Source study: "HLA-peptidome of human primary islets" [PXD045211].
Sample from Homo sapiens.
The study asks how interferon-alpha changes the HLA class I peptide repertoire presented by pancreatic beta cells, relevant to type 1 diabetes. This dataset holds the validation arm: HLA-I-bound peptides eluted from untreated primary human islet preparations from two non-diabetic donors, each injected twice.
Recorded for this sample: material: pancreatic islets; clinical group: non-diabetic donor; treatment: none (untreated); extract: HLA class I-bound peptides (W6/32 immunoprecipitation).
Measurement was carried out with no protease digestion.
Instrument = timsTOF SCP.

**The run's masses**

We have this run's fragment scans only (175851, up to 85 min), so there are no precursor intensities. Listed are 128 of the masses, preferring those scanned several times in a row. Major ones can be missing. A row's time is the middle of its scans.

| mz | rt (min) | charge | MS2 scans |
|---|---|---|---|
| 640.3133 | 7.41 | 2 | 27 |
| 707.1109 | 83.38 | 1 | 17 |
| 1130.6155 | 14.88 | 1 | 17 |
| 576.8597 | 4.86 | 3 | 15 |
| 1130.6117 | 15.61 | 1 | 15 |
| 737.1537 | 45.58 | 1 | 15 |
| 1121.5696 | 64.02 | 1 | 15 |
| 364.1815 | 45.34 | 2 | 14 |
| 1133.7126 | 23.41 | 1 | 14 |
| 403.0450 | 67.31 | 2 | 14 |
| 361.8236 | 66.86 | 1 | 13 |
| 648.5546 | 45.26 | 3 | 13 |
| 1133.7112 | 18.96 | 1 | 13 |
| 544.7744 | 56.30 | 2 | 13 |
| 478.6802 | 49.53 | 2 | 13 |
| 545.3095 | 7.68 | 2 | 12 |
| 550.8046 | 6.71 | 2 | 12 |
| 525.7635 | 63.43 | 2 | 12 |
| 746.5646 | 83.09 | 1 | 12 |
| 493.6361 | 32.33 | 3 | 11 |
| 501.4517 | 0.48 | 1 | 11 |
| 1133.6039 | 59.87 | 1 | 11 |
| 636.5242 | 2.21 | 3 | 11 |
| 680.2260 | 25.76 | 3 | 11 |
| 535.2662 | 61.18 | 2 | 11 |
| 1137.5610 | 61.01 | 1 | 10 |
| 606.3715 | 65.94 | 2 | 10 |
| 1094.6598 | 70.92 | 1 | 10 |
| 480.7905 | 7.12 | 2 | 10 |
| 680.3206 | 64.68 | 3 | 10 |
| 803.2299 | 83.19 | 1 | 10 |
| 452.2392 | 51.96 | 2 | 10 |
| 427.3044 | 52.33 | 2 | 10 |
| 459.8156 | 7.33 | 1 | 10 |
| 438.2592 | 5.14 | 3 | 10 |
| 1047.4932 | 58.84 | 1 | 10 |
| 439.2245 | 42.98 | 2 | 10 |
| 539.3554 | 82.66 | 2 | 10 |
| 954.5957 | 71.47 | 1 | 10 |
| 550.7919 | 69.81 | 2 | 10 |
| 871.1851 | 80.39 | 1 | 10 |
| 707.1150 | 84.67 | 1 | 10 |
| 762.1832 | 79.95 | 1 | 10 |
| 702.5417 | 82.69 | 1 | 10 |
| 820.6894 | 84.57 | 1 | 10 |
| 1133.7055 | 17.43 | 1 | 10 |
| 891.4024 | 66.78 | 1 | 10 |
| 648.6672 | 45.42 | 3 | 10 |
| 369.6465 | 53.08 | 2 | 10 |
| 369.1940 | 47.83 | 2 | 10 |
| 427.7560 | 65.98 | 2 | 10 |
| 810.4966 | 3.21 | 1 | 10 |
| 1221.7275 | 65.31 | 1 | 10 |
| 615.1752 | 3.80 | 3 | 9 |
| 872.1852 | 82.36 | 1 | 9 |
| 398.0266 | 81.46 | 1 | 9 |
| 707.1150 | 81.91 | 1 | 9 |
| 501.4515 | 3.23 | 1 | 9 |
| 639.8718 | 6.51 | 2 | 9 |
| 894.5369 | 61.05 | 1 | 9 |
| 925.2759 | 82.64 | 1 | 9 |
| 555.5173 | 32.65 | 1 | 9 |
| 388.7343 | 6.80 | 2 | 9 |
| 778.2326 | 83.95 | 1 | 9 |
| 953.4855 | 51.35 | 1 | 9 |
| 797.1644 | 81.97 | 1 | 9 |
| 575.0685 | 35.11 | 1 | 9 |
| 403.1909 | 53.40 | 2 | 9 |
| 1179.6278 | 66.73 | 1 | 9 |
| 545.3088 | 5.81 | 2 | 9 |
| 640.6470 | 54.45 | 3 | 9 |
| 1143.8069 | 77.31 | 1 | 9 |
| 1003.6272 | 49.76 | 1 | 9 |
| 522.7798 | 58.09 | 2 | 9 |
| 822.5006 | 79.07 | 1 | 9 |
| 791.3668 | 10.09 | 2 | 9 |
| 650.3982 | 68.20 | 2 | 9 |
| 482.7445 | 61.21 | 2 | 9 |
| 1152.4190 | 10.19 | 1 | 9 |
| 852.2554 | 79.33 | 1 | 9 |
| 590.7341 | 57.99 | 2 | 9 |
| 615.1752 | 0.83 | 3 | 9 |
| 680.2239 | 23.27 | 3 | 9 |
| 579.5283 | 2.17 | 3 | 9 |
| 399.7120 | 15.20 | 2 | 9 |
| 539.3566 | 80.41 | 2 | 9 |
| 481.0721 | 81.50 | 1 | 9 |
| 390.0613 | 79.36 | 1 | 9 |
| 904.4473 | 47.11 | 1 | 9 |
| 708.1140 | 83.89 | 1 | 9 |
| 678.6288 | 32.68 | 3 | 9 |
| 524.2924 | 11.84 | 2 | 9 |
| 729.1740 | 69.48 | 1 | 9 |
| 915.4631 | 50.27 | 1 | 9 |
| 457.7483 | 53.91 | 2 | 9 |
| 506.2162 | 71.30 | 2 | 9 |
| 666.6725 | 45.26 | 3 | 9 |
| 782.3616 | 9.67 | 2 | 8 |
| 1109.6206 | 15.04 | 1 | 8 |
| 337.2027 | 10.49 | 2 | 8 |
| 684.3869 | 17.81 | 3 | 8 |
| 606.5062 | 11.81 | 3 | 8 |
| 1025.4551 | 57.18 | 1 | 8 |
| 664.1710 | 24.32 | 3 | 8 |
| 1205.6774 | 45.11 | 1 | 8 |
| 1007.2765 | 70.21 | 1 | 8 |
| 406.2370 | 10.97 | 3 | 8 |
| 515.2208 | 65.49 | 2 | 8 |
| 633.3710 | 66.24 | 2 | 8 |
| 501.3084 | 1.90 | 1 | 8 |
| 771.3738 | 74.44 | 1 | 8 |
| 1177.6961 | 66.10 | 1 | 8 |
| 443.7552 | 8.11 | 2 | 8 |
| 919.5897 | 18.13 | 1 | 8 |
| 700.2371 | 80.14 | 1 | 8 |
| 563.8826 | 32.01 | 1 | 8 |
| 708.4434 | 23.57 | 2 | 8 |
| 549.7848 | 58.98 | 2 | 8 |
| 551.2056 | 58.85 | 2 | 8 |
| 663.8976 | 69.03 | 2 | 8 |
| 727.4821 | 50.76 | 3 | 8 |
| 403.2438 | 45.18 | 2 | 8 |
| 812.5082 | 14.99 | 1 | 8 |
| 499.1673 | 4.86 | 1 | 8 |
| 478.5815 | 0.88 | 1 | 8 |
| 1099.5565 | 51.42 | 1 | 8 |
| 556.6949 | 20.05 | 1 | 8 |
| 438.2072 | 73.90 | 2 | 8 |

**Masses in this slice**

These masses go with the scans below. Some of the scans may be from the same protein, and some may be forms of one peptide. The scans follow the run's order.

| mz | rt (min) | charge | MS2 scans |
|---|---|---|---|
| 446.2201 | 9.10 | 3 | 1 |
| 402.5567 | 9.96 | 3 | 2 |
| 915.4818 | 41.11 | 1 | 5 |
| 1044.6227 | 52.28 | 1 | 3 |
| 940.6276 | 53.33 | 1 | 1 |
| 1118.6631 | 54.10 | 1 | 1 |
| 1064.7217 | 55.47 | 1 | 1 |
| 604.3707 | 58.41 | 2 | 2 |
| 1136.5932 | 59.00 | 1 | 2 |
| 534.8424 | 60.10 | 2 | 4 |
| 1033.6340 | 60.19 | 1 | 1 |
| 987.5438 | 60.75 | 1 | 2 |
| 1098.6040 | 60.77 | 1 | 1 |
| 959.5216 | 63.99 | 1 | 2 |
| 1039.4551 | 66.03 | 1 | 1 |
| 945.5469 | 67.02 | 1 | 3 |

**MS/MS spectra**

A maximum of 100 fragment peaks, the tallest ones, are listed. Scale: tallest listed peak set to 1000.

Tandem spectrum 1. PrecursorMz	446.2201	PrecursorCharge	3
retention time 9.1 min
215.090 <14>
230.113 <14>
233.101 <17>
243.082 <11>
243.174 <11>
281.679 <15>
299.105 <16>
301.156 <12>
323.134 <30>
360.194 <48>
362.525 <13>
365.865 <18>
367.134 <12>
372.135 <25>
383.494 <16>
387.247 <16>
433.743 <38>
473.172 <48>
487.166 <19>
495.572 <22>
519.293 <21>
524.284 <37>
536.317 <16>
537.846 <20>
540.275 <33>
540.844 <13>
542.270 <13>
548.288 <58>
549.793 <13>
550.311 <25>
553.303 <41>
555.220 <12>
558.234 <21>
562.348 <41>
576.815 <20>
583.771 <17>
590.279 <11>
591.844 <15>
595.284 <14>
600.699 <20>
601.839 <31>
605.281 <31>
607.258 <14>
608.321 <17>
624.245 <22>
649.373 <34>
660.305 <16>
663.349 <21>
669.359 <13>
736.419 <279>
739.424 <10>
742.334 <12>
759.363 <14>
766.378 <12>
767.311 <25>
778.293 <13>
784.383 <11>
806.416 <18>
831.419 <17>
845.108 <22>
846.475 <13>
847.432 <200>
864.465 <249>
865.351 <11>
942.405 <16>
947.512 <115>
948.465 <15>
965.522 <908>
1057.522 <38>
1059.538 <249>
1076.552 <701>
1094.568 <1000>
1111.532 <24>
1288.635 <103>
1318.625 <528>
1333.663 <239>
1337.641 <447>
Annotation:
| m/z | ion |
|---|---|
| 562.348 | y4 |
| 281.679 | y4^2+ |
| 649.373 | y5 +S |
| 736.419 | y6 +S |
| 864.465 | y7 +Q |
| 965.522 | y8 +T |
| 1094.568 | y9 +E |
| 243.082 | b2 +(pyro)-QM |
| 372.135 | b3 +E |
| 473.172 | b4 +T |
| 360.194 | y6-NH3^2+ |
| 846.475 | y7-H2O |
| 847.432 | y7-NH3 |
| 947.512 | y8-H2O |
| 1076.552 | y9-H2O |
| 215.090 | a2 |
| 230.113 | int(TQ) |
Best hit: (pyro)-QMETQSSMRKK (99%)

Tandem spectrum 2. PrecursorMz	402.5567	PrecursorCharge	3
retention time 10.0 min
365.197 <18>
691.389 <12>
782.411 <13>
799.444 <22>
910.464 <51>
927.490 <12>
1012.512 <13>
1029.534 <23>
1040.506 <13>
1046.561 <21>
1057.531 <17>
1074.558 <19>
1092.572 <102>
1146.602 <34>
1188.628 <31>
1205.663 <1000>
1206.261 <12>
Annotation:
| m/z | ion |
|---|---|
| 691.389 | y5 |
| 799.444 | b6 |
| 927.490 | b7 +Q |
| 1074.558 | b8 +F |
| 782.411 | b6-NH3 |
| 910.464 | b7-NH3 |
| 1057.531 | b8-NH3 |
| 1046.561 | a8 |
| 1205.663 | parent |
Best hit: RRSDRQQFL (90%)

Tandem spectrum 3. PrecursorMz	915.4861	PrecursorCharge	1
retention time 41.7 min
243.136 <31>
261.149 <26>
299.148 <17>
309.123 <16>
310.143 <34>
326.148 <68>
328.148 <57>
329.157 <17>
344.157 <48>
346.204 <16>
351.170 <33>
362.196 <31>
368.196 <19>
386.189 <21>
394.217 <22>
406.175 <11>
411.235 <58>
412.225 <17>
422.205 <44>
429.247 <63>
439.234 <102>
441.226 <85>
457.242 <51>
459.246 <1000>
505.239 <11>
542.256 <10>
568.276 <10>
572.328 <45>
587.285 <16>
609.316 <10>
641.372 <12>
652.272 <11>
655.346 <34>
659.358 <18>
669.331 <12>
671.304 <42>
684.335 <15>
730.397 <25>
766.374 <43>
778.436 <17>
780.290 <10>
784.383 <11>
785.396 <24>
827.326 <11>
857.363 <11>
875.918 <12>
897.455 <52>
Annotation:
| m/z | ion |
|---|---|
| 261.149 | y2 +EI |
| 362.196 | y3 +T |
| 459.246 | y4 +P |
| 572.328 | y5 +I |
| 659.358 | y6 +S |
| 730.397 | y7 +A |
| 344.157 | b4 |
| 457.242 | b5 +I |
| 655.346 | b7 +PT |
| 784.383 | b8 +E |
| 243.136 | y2-H2O |
| 441.226 | y4-H2O |
| 326.148 | b4-H2O |
| 439.234 | b5-H2O |
| 766.374 | b8-H2O |
| 429.247 | a5 |
| 897.455 | parent-H2O |
| 310.143 | int(PTE-H2O) |
| 328.148 | int(PTE) |
| 329.157 | int(PTE) isotope |
Best hit: GQASIPTEI (99%)

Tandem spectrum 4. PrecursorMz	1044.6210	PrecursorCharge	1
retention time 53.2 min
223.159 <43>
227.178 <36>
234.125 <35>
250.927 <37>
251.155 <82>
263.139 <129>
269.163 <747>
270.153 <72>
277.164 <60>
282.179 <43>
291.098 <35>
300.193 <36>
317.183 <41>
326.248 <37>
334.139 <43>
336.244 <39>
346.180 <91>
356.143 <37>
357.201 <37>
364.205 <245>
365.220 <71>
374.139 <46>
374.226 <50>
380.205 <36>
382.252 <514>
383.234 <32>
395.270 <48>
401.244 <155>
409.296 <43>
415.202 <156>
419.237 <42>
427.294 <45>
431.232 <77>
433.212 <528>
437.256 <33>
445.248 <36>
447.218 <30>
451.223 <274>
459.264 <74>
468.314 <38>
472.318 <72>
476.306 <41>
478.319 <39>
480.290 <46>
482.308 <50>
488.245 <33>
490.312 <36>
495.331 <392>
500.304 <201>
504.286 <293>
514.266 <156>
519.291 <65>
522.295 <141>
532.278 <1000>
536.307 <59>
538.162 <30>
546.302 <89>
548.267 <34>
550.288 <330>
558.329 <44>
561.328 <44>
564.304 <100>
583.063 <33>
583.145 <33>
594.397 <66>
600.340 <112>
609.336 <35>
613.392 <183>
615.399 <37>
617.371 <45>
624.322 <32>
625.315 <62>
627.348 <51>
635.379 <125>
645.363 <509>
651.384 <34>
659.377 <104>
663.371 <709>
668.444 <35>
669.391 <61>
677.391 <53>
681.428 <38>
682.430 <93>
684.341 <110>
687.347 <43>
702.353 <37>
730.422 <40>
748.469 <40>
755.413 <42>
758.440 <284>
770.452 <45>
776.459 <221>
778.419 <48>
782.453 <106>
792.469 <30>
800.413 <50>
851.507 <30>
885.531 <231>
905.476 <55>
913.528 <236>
Annotation:
| m/z | ion |
|---|---|
| 269.163 | y2 +HI |
| 382.252 | y3 +L |
| 495.331 | y4 +I |
| 594.397 | y5 +V |
| 681.428 | y6 +S |
| 263.139 | b2 +YV |
| 451.223 | b4 +TS |
| 550.288 | b5 +V |
| 663.371 | b6 +I |
| 776.459 | b7 +L |
| 913.528 | b8 +H |
| 251.155 | y2-H2O |
| 433.212 | b4-H2O |
| 532.278 | b5-H2O |
| 645.363 | b6-H2O |
| 758.440 | b7-H2O |
| 522.295 | a5 |
| 635.379 | a6 |
| 748.469 | a7 |
| 885.531 | a8 |
| 227.178 | int(IL) |
| 282.179 | int(SVI-H2O) |
| 300.193 | int(SVI) |
| 326.248 | int(VIL) |
| 401.244 | int(TSVI) |
Best hit: YVTSVILHI (99%)

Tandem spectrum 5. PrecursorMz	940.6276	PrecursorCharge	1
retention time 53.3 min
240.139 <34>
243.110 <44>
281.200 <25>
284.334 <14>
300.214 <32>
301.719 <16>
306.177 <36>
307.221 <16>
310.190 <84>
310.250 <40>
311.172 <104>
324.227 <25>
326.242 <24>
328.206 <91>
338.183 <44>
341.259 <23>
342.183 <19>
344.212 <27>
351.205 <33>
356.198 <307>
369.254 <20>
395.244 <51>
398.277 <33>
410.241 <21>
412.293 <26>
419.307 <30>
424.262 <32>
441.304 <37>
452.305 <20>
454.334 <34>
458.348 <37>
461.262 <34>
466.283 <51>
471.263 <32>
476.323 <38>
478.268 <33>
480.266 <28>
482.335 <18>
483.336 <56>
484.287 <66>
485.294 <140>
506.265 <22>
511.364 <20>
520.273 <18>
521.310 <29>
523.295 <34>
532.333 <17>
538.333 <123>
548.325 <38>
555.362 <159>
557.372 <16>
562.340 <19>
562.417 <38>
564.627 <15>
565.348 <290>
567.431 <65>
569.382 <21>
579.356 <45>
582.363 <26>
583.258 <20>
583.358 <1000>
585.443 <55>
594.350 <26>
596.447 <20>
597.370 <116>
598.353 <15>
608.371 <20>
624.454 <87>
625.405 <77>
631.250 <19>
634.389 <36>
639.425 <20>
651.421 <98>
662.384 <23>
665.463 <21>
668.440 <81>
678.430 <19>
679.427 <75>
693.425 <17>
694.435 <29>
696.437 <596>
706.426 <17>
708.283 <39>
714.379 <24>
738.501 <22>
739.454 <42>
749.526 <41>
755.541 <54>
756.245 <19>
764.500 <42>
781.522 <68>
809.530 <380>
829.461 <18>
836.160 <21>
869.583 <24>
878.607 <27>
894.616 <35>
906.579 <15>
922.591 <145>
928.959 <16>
Annotation:
| m/z | ion |
|---|---|
| 585.443 | y5 |
| 755.541 | y7 +GI |
| 869.583 | y8 +N |
| 243.110 | b3 +ANG |
| 356.198 | b4 +I |
| 484.287 | b5 +K |
| 583.358 | b6 +V |
| 696.437 | b7 +L |
| 809.530 | b8 +L |
| 738.501 | y7-NH3 |
| 338.183 | b4-H2O |
| 466.283 | b5-H2O |
| 565.348 | b6-H2O |
| 678.430 | b7-H2O |
| 679.427 | b7-NH3 |
| 555.362 | a6 |
| 668.440 | a7 |
| 781.522 | a8 |
| 922.591 | parent-H2O |
| 326.242 | int(VLL) |
| 341.259 | int(IKV) |
| 398.277 | int(GIKV) |
| 454.334 | int(IKVL) |
Best hit: ANGIKVLLI (99%)

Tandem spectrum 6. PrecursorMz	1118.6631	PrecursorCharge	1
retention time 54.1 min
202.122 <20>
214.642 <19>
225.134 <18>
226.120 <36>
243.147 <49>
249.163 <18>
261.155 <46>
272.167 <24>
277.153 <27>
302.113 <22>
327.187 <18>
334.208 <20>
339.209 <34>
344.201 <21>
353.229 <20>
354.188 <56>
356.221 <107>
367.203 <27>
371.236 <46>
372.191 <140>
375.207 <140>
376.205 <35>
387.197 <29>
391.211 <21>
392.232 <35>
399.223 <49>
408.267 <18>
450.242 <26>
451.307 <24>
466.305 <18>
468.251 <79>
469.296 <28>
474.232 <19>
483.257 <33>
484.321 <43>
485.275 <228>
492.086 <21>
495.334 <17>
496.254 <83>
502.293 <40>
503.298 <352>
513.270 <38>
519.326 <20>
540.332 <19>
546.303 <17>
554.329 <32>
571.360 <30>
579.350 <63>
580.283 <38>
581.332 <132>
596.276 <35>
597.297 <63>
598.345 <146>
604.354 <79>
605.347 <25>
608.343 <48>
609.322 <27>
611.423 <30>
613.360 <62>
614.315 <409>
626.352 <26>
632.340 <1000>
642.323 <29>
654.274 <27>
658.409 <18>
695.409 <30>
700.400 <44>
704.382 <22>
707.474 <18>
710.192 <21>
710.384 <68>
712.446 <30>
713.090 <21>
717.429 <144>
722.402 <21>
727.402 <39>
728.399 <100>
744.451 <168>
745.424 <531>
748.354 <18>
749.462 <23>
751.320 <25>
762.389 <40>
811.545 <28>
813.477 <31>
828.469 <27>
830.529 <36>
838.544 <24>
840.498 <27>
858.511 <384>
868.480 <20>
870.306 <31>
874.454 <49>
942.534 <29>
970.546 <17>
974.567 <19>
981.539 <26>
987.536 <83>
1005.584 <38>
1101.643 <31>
Annotation:
| m/z | ion |
|---|---|
| 744.451 | y6 |
| 375.207 | b3 +FLN |
| 503.298 | b4 +K |
| 632.340 | b5 +E |
| 745.424 | b6 +I |
| 858.511 | b7 +L |
| 356.221 | y3-H2O |
| 469.296 | y4-H2O |
| 598.345 | y5-H2O |
| 728.399 | b6-NH3 |
| 840.498 | b7-H2O |
| 604.354 | a5 |
| 717.429 | a6 |
| 243.147 | int(NK) |
| 372.191 | int(NKE) |
| 485.275 | int(LNKE) |
| 376.205 | b3 isotope |
| 605.347 | a5 isotope |
Best hit: FLNKEILEL (95%)

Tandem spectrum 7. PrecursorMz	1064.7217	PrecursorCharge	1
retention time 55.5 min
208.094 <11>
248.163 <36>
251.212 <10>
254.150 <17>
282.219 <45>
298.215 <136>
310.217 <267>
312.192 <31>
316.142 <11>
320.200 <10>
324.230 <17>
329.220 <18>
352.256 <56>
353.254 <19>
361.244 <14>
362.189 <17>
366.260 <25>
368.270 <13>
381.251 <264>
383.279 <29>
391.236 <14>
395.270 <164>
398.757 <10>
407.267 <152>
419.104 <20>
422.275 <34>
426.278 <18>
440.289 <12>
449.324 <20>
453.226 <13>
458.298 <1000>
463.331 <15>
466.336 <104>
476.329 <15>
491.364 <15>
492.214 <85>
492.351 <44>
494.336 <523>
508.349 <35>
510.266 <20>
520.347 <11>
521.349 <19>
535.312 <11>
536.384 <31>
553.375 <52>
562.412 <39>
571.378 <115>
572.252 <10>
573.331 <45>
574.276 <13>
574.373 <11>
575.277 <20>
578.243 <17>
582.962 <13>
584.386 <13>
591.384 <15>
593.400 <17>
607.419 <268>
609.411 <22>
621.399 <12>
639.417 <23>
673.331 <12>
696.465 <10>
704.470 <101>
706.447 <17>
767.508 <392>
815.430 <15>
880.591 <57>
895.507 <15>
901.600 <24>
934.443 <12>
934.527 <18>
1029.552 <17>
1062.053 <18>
Annotation:
| m/z | ion |
|---|---|
| 248.163 | y2 +TK |
| 361.244 | y3 +I |
| 458.298 | y4 +P |
| 571.378 | y5 +I |
| 767.508 | y7 +PV |
| 880.591 | y8 +I |
| 298.215 | b3 +ALI |
| 395.270 | b4 +P |
| 494.336 | b5 +V |
| 607.419 | b6 +I |
| 704.470 | b7 +P |
| 440.289 | y4-H2O |
| 553.375 | y5-H2O |
| 476.329 | b5-H2O |
| 466.336 | a5 |
| 310.217 | int(IPV) |
| 312.192 | int(PIT) |
| 324.230 | int(LIP) |
| 407.267 | int(PVIP) |
| 520.347 | int(PVIPI) |
| 621.399 | int(PVIPIT) |
Best hit: ALIPVIPITK (99%)

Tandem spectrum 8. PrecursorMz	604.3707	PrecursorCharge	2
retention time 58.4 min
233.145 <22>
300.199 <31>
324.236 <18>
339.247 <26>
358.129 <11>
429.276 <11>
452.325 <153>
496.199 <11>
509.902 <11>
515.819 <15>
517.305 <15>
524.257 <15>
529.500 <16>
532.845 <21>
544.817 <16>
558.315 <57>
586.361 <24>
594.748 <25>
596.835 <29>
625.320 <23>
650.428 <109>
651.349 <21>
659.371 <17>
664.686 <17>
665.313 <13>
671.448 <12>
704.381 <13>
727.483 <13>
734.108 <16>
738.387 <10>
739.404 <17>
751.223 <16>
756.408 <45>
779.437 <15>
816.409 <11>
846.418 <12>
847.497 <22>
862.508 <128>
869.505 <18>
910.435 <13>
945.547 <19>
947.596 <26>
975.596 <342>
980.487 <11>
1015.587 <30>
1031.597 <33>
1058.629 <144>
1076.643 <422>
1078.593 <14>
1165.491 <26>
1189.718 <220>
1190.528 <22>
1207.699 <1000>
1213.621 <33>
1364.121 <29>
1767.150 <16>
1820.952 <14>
Annotation:
| m/z | ion |
|---|---|
| 558.315 | y5 |
| 659.371 | y6 +T |
| 756.408 | y7 +P |
| 869.505 | y8 +L |
| 339.247 | b3 +KPL |
| 452.325 | b4 +L |
| 650.428 | b6 +PT |
| 862.508 | b8 +PD |
| 975.596 | b9 +L |
| 1076.643 | b10 +T |
| 1058.629 | b10-H2O |
| 947.596 | a9 |
| 324.236 | int(PLL) |
| 625.320 | int(PTPDLT) |
Best hit: KPLLPTPDLTL (99%)

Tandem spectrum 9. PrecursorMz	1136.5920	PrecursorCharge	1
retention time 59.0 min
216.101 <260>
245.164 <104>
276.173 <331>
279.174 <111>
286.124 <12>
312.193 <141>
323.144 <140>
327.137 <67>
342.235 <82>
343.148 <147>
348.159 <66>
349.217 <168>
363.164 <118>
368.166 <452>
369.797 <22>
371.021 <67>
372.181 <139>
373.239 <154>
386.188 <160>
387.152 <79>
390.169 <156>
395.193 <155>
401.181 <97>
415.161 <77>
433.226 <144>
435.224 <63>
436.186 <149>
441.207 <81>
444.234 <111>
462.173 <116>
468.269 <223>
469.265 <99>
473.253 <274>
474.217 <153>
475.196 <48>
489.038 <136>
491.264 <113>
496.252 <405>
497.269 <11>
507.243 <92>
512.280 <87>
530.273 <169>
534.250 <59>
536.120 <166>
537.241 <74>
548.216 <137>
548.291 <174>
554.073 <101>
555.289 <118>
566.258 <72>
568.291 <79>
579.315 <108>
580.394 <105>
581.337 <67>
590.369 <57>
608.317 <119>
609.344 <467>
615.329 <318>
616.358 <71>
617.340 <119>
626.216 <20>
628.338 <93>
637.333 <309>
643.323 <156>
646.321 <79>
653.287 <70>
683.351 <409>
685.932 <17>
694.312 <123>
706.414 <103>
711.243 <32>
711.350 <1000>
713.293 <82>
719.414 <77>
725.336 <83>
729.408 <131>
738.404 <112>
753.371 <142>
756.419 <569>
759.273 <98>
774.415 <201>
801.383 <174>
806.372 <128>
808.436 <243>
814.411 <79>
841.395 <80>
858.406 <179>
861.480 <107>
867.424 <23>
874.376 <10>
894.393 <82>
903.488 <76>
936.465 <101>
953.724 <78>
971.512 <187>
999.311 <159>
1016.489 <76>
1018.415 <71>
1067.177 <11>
Annotation:
| m/z | ion |
|---|---|
| 279.174 | y2 +IF |
| 646.321 | y5 +GYF |
| 774.415 | y6 +K |
| 216.101 | b2 +SQ |
| 363.164 | b3 +F |
| 491.264 | b4 +K |
| 548.291 | b5 +G |
| 711.350 | b6 +Y |
| 858.406 | b7 +F |
| 971.512 | b8 +I |
| 473.253 | b4-H2O |
| 474.217 | b4-NH3 |
| 530.273 | b5-H2O |
| 694.312 | b6-NH3 |
| 841.395 | b7-NH3 |
| 683.351 | a6 |
| 368.166 | int(GYF) |
| 496.252 | int(FKGY) |
Best hit: SQFKGYFIF (99%)

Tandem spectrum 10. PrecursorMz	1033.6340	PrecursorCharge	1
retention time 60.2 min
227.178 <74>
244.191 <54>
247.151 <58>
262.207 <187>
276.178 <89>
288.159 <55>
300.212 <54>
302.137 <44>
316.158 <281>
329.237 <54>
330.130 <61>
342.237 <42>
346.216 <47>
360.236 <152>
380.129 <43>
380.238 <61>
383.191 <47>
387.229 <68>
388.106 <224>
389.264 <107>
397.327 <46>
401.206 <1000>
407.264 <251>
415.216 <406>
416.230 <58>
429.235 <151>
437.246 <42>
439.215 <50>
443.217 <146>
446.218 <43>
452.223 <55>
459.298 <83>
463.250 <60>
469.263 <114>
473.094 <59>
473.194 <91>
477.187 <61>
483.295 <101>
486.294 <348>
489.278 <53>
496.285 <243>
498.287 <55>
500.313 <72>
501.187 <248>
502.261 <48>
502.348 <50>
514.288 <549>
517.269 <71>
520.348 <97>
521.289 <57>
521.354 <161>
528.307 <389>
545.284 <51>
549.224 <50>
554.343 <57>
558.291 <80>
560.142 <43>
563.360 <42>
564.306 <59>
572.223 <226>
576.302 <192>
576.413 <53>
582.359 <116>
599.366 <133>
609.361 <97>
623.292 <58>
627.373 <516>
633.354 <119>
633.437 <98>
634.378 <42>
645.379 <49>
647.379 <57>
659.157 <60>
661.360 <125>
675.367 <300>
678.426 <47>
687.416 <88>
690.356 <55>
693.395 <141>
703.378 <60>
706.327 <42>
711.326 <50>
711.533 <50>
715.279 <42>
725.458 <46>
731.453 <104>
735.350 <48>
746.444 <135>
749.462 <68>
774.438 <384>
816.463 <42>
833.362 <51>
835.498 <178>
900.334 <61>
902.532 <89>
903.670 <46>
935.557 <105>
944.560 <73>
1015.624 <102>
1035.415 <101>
Annotation:
| m/z | ion |
|---|---|
| 407.264 | y3 +FKI |
| 520.348 | y4 +L |
| 633.437 | y5 +I |
| 835.498 | y7 +SD |
| 401.206 | b4 |
| 514.288 | b5 +I |
| 627.373 | b6 +L |
| 774.438 | b7 +F |
| 902.532 | b8 +K |
| 731.453 | y6-NH3 |
| 383.191 | b4-H2O |
| 496.285 | b5-H2O |
| 609.361 | b6-H2O |
| 486.294 | a5 |
| 746.444 | a7 |
| 1015.624 | parent-H2O |
| 302.137 | int(VSD) |
| 415.216 | int(VSDI) |
| 429.235 | int(SDIL) |
| 489.278 | int(DILF) |
Best hit: VVSDILFKI (99%)

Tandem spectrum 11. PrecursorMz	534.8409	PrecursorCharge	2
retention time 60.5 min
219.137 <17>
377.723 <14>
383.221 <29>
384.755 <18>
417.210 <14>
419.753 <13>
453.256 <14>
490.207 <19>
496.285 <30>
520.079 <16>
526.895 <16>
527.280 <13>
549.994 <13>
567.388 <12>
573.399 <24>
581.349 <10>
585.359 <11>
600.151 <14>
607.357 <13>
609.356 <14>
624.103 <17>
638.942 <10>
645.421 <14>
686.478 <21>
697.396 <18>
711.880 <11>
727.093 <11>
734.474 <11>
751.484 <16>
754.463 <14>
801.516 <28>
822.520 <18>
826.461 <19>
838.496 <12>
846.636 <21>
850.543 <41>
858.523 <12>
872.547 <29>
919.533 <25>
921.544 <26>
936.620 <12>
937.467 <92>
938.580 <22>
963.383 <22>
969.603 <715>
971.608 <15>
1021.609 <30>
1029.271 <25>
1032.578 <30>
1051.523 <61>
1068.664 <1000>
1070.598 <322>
Annotation:
| m/z | ion |
|---|---|
| 219.137 | y2 +SL |
| 573.399 | y5 +LKL |
| 686.478 | y6 +L |
| 801.516 | y7 +D |
| 872.547 | y8 +A |
| 969.603 | y9 +P |
| 496.285 | b5 |
| 609.356 | b6 +L |
| 850.543 | b8 +KL |
| 919.533 | b9-H2O |
| 1068.664 | parent |
Best hit: VPADLLKLSL (99%)

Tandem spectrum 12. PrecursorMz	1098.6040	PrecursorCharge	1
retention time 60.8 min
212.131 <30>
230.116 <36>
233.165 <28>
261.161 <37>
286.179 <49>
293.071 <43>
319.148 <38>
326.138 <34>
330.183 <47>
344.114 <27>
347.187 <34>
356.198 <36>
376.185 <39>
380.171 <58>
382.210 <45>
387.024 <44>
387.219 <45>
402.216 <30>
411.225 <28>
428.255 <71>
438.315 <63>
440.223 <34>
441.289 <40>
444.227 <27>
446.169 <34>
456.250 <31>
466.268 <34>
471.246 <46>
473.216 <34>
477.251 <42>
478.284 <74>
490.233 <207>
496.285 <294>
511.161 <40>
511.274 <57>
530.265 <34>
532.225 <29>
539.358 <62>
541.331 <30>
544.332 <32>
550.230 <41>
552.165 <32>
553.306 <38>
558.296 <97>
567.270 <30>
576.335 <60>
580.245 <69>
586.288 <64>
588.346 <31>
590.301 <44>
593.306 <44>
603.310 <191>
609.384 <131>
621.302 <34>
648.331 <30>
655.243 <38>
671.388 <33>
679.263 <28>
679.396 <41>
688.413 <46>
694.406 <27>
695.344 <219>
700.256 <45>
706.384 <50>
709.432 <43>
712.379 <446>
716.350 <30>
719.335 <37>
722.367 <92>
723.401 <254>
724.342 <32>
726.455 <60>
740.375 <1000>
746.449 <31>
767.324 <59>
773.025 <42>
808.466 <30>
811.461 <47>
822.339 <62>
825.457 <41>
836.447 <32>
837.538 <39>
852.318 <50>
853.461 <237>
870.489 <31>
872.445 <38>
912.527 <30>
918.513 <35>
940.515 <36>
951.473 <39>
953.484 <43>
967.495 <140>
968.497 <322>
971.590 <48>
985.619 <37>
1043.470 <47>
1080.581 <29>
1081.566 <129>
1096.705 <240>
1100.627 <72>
Annotation:
| m/z | ion |
|---|---|
| 496.285 | y4 |
| 609.384 | y5 +L |
| 723.401 | y6 +N |
| 261.161 | b2 +FL |
| 376.185 | b3 +D |
| 490.233 | b4 +N |
| 603.310 | b5 +L |
| 740.375 | b6 +H |
| 853.461 | b7 +I |
| 967.495 | b8 +N |
| 478.284 | y4-H2O |
| 706.384 | y6-NH3 |
| 473.216 | b4-NH3 |
| 586.288 | b5-NH3 |
| 722.367 | b6-H2O |
| 836.447 | b7-NH3 |
| 233.165 | a2 |
| 712.379 | a6 |
| 825.457 | a7 |
| 1080.581 | parent-H2O |
| 1081.566 | parent-NH3 |
| 456.250 | int(LDNL) |
Best hit: FLDNLHINL (99%)

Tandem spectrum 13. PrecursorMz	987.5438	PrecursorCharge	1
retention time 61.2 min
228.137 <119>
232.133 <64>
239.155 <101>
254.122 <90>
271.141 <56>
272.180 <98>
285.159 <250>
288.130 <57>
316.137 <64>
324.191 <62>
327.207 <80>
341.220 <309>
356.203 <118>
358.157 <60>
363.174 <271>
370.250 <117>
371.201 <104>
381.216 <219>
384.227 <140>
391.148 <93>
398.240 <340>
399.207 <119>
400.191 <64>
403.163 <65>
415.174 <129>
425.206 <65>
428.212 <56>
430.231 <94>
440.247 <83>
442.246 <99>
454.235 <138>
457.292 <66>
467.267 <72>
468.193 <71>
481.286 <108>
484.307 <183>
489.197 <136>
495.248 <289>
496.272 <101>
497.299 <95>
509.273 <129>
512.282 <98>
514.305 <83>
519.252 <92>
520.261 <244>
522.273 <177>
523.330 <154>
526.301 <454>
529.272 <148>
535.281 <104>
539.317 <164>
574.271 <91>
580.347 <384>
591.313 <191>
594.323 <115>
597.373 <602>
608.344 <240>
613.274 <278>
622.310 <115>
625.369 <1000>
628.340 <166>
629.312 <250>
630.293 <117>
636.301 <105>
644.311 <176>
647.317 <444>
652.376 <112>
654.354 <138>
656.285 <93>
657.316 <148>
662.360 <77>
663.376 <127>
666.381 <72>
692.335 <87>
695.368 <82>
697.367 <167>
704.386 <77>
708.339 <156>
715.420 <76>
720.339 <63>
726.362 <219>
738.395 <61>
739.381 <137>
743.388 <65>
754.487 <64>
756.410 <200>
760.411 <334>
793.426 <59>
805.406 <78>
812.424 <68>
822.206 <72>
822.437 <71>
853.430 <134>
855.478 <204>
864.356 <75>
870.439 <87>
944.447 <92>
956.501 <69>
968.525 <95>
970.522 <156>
Annotation:
| m/z | ion |
|---|---|
| 232.133 | y2 +NV |
| 363.174 | y3 +M |
| 519.252 | y5 +GV |
| 647.317 | y6 +Q |
| 760.411 | y7 +L |
| 228.137 | b2 +NL |
| 341.220 | b3 +L |
| 526.301 | b5 +QG |
| 625.369 | b6 +V |
| 756.410 | b7 +M |
| 870.439 | b8 +N |
| 630.293 | y6-NH3 |
| 743.388 | y7-NH3 |
| 509.273 | b5-NH3 |
| 608.344 | b6-NH3 |
| 738.395 | b7-H2O |
| 739.381 | b7-NH3 |
| 853.430 | b8-NH3 |
| 597.373 | a6 |
| 970.522 | parent-NH3 |
| 285.159 | int(QGV) |
| 398.240 | int(LQGV) |
Best hit: NLLQGVMNV (99%)

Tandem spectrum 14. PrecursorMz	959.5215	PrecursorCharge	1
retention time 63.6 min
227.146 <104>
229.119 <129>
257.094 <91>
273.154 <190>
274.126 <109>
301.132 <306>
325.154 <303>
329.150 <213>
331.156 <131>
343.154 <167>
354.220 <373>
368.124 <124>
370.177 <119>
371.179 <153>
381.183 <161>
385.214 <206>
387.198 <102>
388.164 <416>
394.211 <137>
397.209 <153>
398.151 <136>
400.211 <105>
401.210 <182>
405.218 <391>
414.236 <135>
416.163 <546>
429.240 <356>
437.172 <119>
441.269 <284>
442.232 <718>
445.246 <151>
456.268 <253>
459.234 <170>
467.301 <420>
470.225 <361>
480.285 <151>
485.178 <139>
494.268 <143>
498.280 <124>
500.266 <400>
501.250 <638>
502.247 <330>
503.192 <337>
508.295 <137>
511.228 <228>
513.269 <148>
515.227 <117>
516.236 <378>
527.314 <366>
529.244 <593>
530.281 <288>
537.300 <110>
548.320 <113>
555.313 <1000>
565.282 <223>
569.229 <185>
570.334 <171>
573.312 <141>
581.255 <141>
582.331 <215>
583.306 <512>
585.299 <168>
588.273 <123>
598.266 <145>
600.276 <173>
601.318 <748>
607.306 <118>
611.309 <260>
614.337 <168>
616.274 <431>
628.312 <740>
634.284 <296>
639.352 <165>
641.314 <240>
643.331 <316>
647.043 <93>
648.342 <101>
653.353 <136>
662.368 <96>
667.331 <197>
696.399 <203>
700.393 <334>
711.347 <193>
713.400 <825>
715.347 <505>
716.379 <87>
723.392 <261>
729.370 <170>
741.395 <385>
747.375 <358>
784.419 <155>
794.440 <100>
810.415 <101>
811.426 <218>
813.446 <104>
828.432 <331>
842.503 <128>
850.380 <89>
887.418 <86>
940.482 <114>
Annotation:
| m/z | ion |
|---|---|
| 405.218 | y3 +WSL |
| 634.284 | y6 +DGG |
| 747.375 | y7 +I |
| 441.269 | b4 |
| 498.280 | b5 +G |
| 555.313 | b6 +G |
| 741.395 | b7 +W |
| 828.432 | b8 +S |
| 387.198 | y3-H2O |
| 501.250 | y5-H2O |
| 616.274 | y6-H2O |
| 729.370 | y7-H2O |
| 480.285 | b5-H2O |
| 537.300 | b6-H2O |
| 723.392 | b7-H2O |
| 810.415 | b8-H2O |
| 527.314 | a6 |
| 713.400 | a7 |
| 301.132 | int(GGW) |
| 388.164 | int(GGWS) |
| 416.163 | int(DGGW) |
| 502.247 | y5-H2O isotope |
Best hit: VIIDGGWSL (99%)

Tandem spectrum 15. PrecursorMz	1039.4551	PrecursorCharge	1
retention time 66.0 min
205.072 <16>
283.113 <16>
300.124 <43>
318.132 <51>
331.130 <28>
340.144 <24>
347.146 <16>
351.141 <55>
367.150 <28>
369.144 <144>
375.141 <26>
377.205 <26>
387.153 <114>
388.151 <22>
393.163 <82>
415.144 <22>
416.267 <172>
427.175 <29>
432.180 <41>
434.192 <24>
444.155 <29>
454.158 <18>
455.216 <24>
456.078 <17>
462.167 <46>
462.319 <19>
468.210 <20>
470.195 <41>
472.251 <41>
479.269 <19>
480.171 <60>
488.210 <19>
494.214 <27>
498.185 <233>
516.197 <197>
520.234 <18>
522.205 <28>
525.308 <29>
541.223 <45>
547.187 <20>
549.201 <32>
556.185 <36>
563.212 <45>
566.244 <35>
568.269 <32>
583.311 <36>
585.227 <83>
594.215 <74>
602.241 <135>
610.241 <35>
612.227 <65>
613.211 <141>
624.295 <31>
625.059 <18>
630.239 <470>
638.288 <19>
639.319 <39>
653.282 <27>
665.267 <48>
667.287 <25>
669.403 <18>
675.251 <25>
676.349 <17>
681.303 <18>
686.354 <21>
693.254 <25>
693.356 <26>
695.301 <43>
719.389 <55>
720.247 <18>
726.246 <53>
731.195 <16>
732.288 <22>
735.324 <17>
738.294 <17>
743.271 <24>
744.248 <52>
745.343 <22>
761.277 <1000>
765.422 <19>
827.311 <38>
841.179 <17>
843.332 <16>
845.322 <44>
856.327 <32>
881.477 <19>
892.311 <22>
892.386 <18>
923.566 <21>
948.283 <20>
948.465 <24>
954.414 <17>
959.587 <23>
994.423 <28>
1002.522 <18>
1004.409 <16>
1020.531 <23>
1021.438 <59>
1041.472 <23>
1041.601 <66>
Annotation:
| m/z | ion |
|---|---|
| 300.124 | b3 +(pyro)-QST |
| 387.153 | b4 +S |
| 516.197 | b5 +E |
| 630.239 | b6 +N |
| 761.277 | b7 +M |
| 369.144 | b4-H2O |
| 498.185 | b5-H2O |
| 612.227 | b6-H2O |
| 613.211 | b6-NH3 |
| 743.271 | b7-H2O |
| 744.248 | b7-NH3 |
| 602.241 | a6 |
| 1021.438 | parent-H2O |
| 318.132 | int(TSE) |
| 331.130 | int(SEN) |
| 375.141 | int(ENM) |
| 393.163 | int(NMF) |
| 432.180 | int(TSEN) |
| 462.167 | int(SENM) |
| 522.205 | int(ENMF) |
| 388.151 | b4 isotope |
Best hit: (pyro)-QSTSENMFL (90%)

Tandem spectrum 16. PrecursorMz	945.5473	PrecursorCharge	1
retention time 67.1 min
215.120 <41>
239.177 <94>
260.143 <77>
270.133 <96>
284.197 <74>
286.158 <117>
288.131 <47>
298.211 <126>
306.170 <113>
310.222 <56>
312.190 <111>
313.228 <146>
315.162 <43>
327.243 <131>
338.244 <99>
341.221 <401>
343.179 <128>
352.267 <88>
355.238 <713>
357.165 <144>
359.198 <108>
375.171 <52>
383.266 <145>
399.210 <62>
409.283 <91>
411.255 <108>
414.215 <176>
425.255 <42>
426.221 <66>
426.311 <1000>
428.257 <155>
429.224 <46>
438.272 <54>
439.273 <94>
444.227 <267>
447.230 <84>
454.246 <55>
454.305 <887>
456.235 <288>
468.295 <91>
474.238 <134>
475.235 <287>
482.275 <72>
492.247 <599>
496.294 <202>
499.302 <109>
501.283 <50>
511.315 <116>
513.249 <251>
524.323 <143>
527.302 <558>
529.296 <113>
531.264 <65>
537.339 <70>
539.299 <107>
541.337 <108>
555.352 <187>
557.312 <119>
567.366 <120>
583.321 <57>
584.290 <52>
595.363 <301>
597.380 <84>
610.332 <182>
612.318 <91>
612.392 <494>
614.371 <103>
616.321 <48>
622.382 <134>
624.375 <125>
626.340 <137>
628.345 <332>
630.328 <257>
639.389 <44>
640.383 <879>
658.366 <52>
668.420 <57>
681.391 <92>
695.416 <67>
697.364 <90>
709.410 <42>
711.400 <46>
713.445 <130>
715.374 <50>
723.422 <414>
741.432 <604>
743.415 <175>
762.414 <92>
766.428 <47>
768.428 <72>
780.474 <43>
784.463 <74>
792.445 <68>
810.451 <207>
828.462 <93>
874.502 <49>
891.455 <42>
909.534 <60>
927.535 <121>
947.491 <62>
Annotation:
| m/z | ion |
|---|---|
| 306.170 | y3 +TSV |
| 492.247 | y4 +W |
| 874.502 | y8 |
| 298.211 | b3 +ALL |
| 355.238 | b4 +G |
| 454.305 | b5 +V |
| 640.383 | b6 +W |
| 741.432 | b7 +T |
| 828.462 | b8 +S |
| 474.238 | y4-H2O |
| 630.328 | y6-H2O |
| 743.415 | y7-H2O |
| 622.382 | b6-H2O |
| 723.422 | b7-H2O |
| 810.451 | b8-H2O |
| 327.243 | a4 |
| 426.311 | a5 |
| 612.392 | a6 |
| 713.445 | a7 |
| 927.535 | parent-H2O |
| 284.197 | int(LLG) |
| 343.179 | int(GVW) |
| 375.171 | int(WTS) |
| 383.266 | int(LLGV) |
| 444.227 | int(GVWT) |
Best hit: ALLGVWTSV (99%)

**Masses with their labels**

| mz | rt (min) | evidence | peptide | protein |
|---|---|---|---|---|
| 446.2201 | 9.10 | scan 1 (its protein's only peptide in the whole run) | (pyro)-QMETQSSMRKK | IPO5 (rests on one peptide) |
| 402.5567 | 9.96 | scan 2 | RRSDRQQFL | ASPH |
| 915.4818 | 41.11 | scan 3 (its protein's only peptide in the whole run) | GQASIPTEI | BLTP1 (rests on one peptide) |
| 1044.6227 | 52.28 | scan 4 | YVTSVILHI | VPS53 |
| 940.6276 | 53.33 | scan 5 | ANGIKVLLI | IDE |
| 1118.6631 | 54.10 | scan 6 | FLNKEILEL | TBC1D2B |
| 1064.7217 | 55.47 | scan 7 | ALIPVIPITK | FAM117B |
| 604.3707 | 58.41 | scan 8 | KPLLPTPDLTL | FAM117B |
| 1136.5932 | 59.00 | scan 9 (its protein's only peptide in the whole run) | SQFKGYFIF | PPP4R2 (rests on one peptide) |
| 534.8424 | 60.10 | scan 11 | VPADLLKLSL | ASPH |
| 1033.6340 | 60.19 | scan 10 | VVSDILFKI | TBC1D2B |
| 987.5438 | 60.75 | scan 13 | NLLQGVMNV | VPS53 |
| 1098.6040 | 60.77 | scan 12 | FLDNLHINL | UGGT2 |
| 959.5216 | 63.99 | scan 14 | VIIDGGWSL | BDH2 |
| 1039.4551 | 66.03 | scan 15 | (pyro)-QSTSENMFL | IDE |
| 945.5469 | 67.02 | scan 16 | ALLGVWTSV | ASPH |

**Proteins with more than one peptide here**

- Scans 2, 11 and 16: 3 peptides of Aspartyl/asparaginyl beta-hydroxylase (ASPH, Q12797). These scans cover residues 62-70, 414-423 and 425-433 of its 758 residues.
- Scans 4 and 13: 2 peptides of Vacuolar protein sorting-associated protein 53 homolog (VPS53, Q5VIR6). These scans cover residues 176-184 and 637-645 of its 832 residues.
- Scans 5 and 15: 2 peptides of Insulin-degrading enzyme (IDE, P14735). These scans cover residues 70-78 and 800-808 of its 1019 residues.
- Scans 6 and 10: 2 peptides of TBC1 domain family member 2B (TBC1D2B, Q9UPU7). These scans cover residues 502-510 and 840-848 of its 963 residues.
- Scans 7 and 8: 2 peptides of Protein FAM117B (FAM117B, Q6P1L5). These scans cover residues 327-336 and 519-529 of its 589 residues.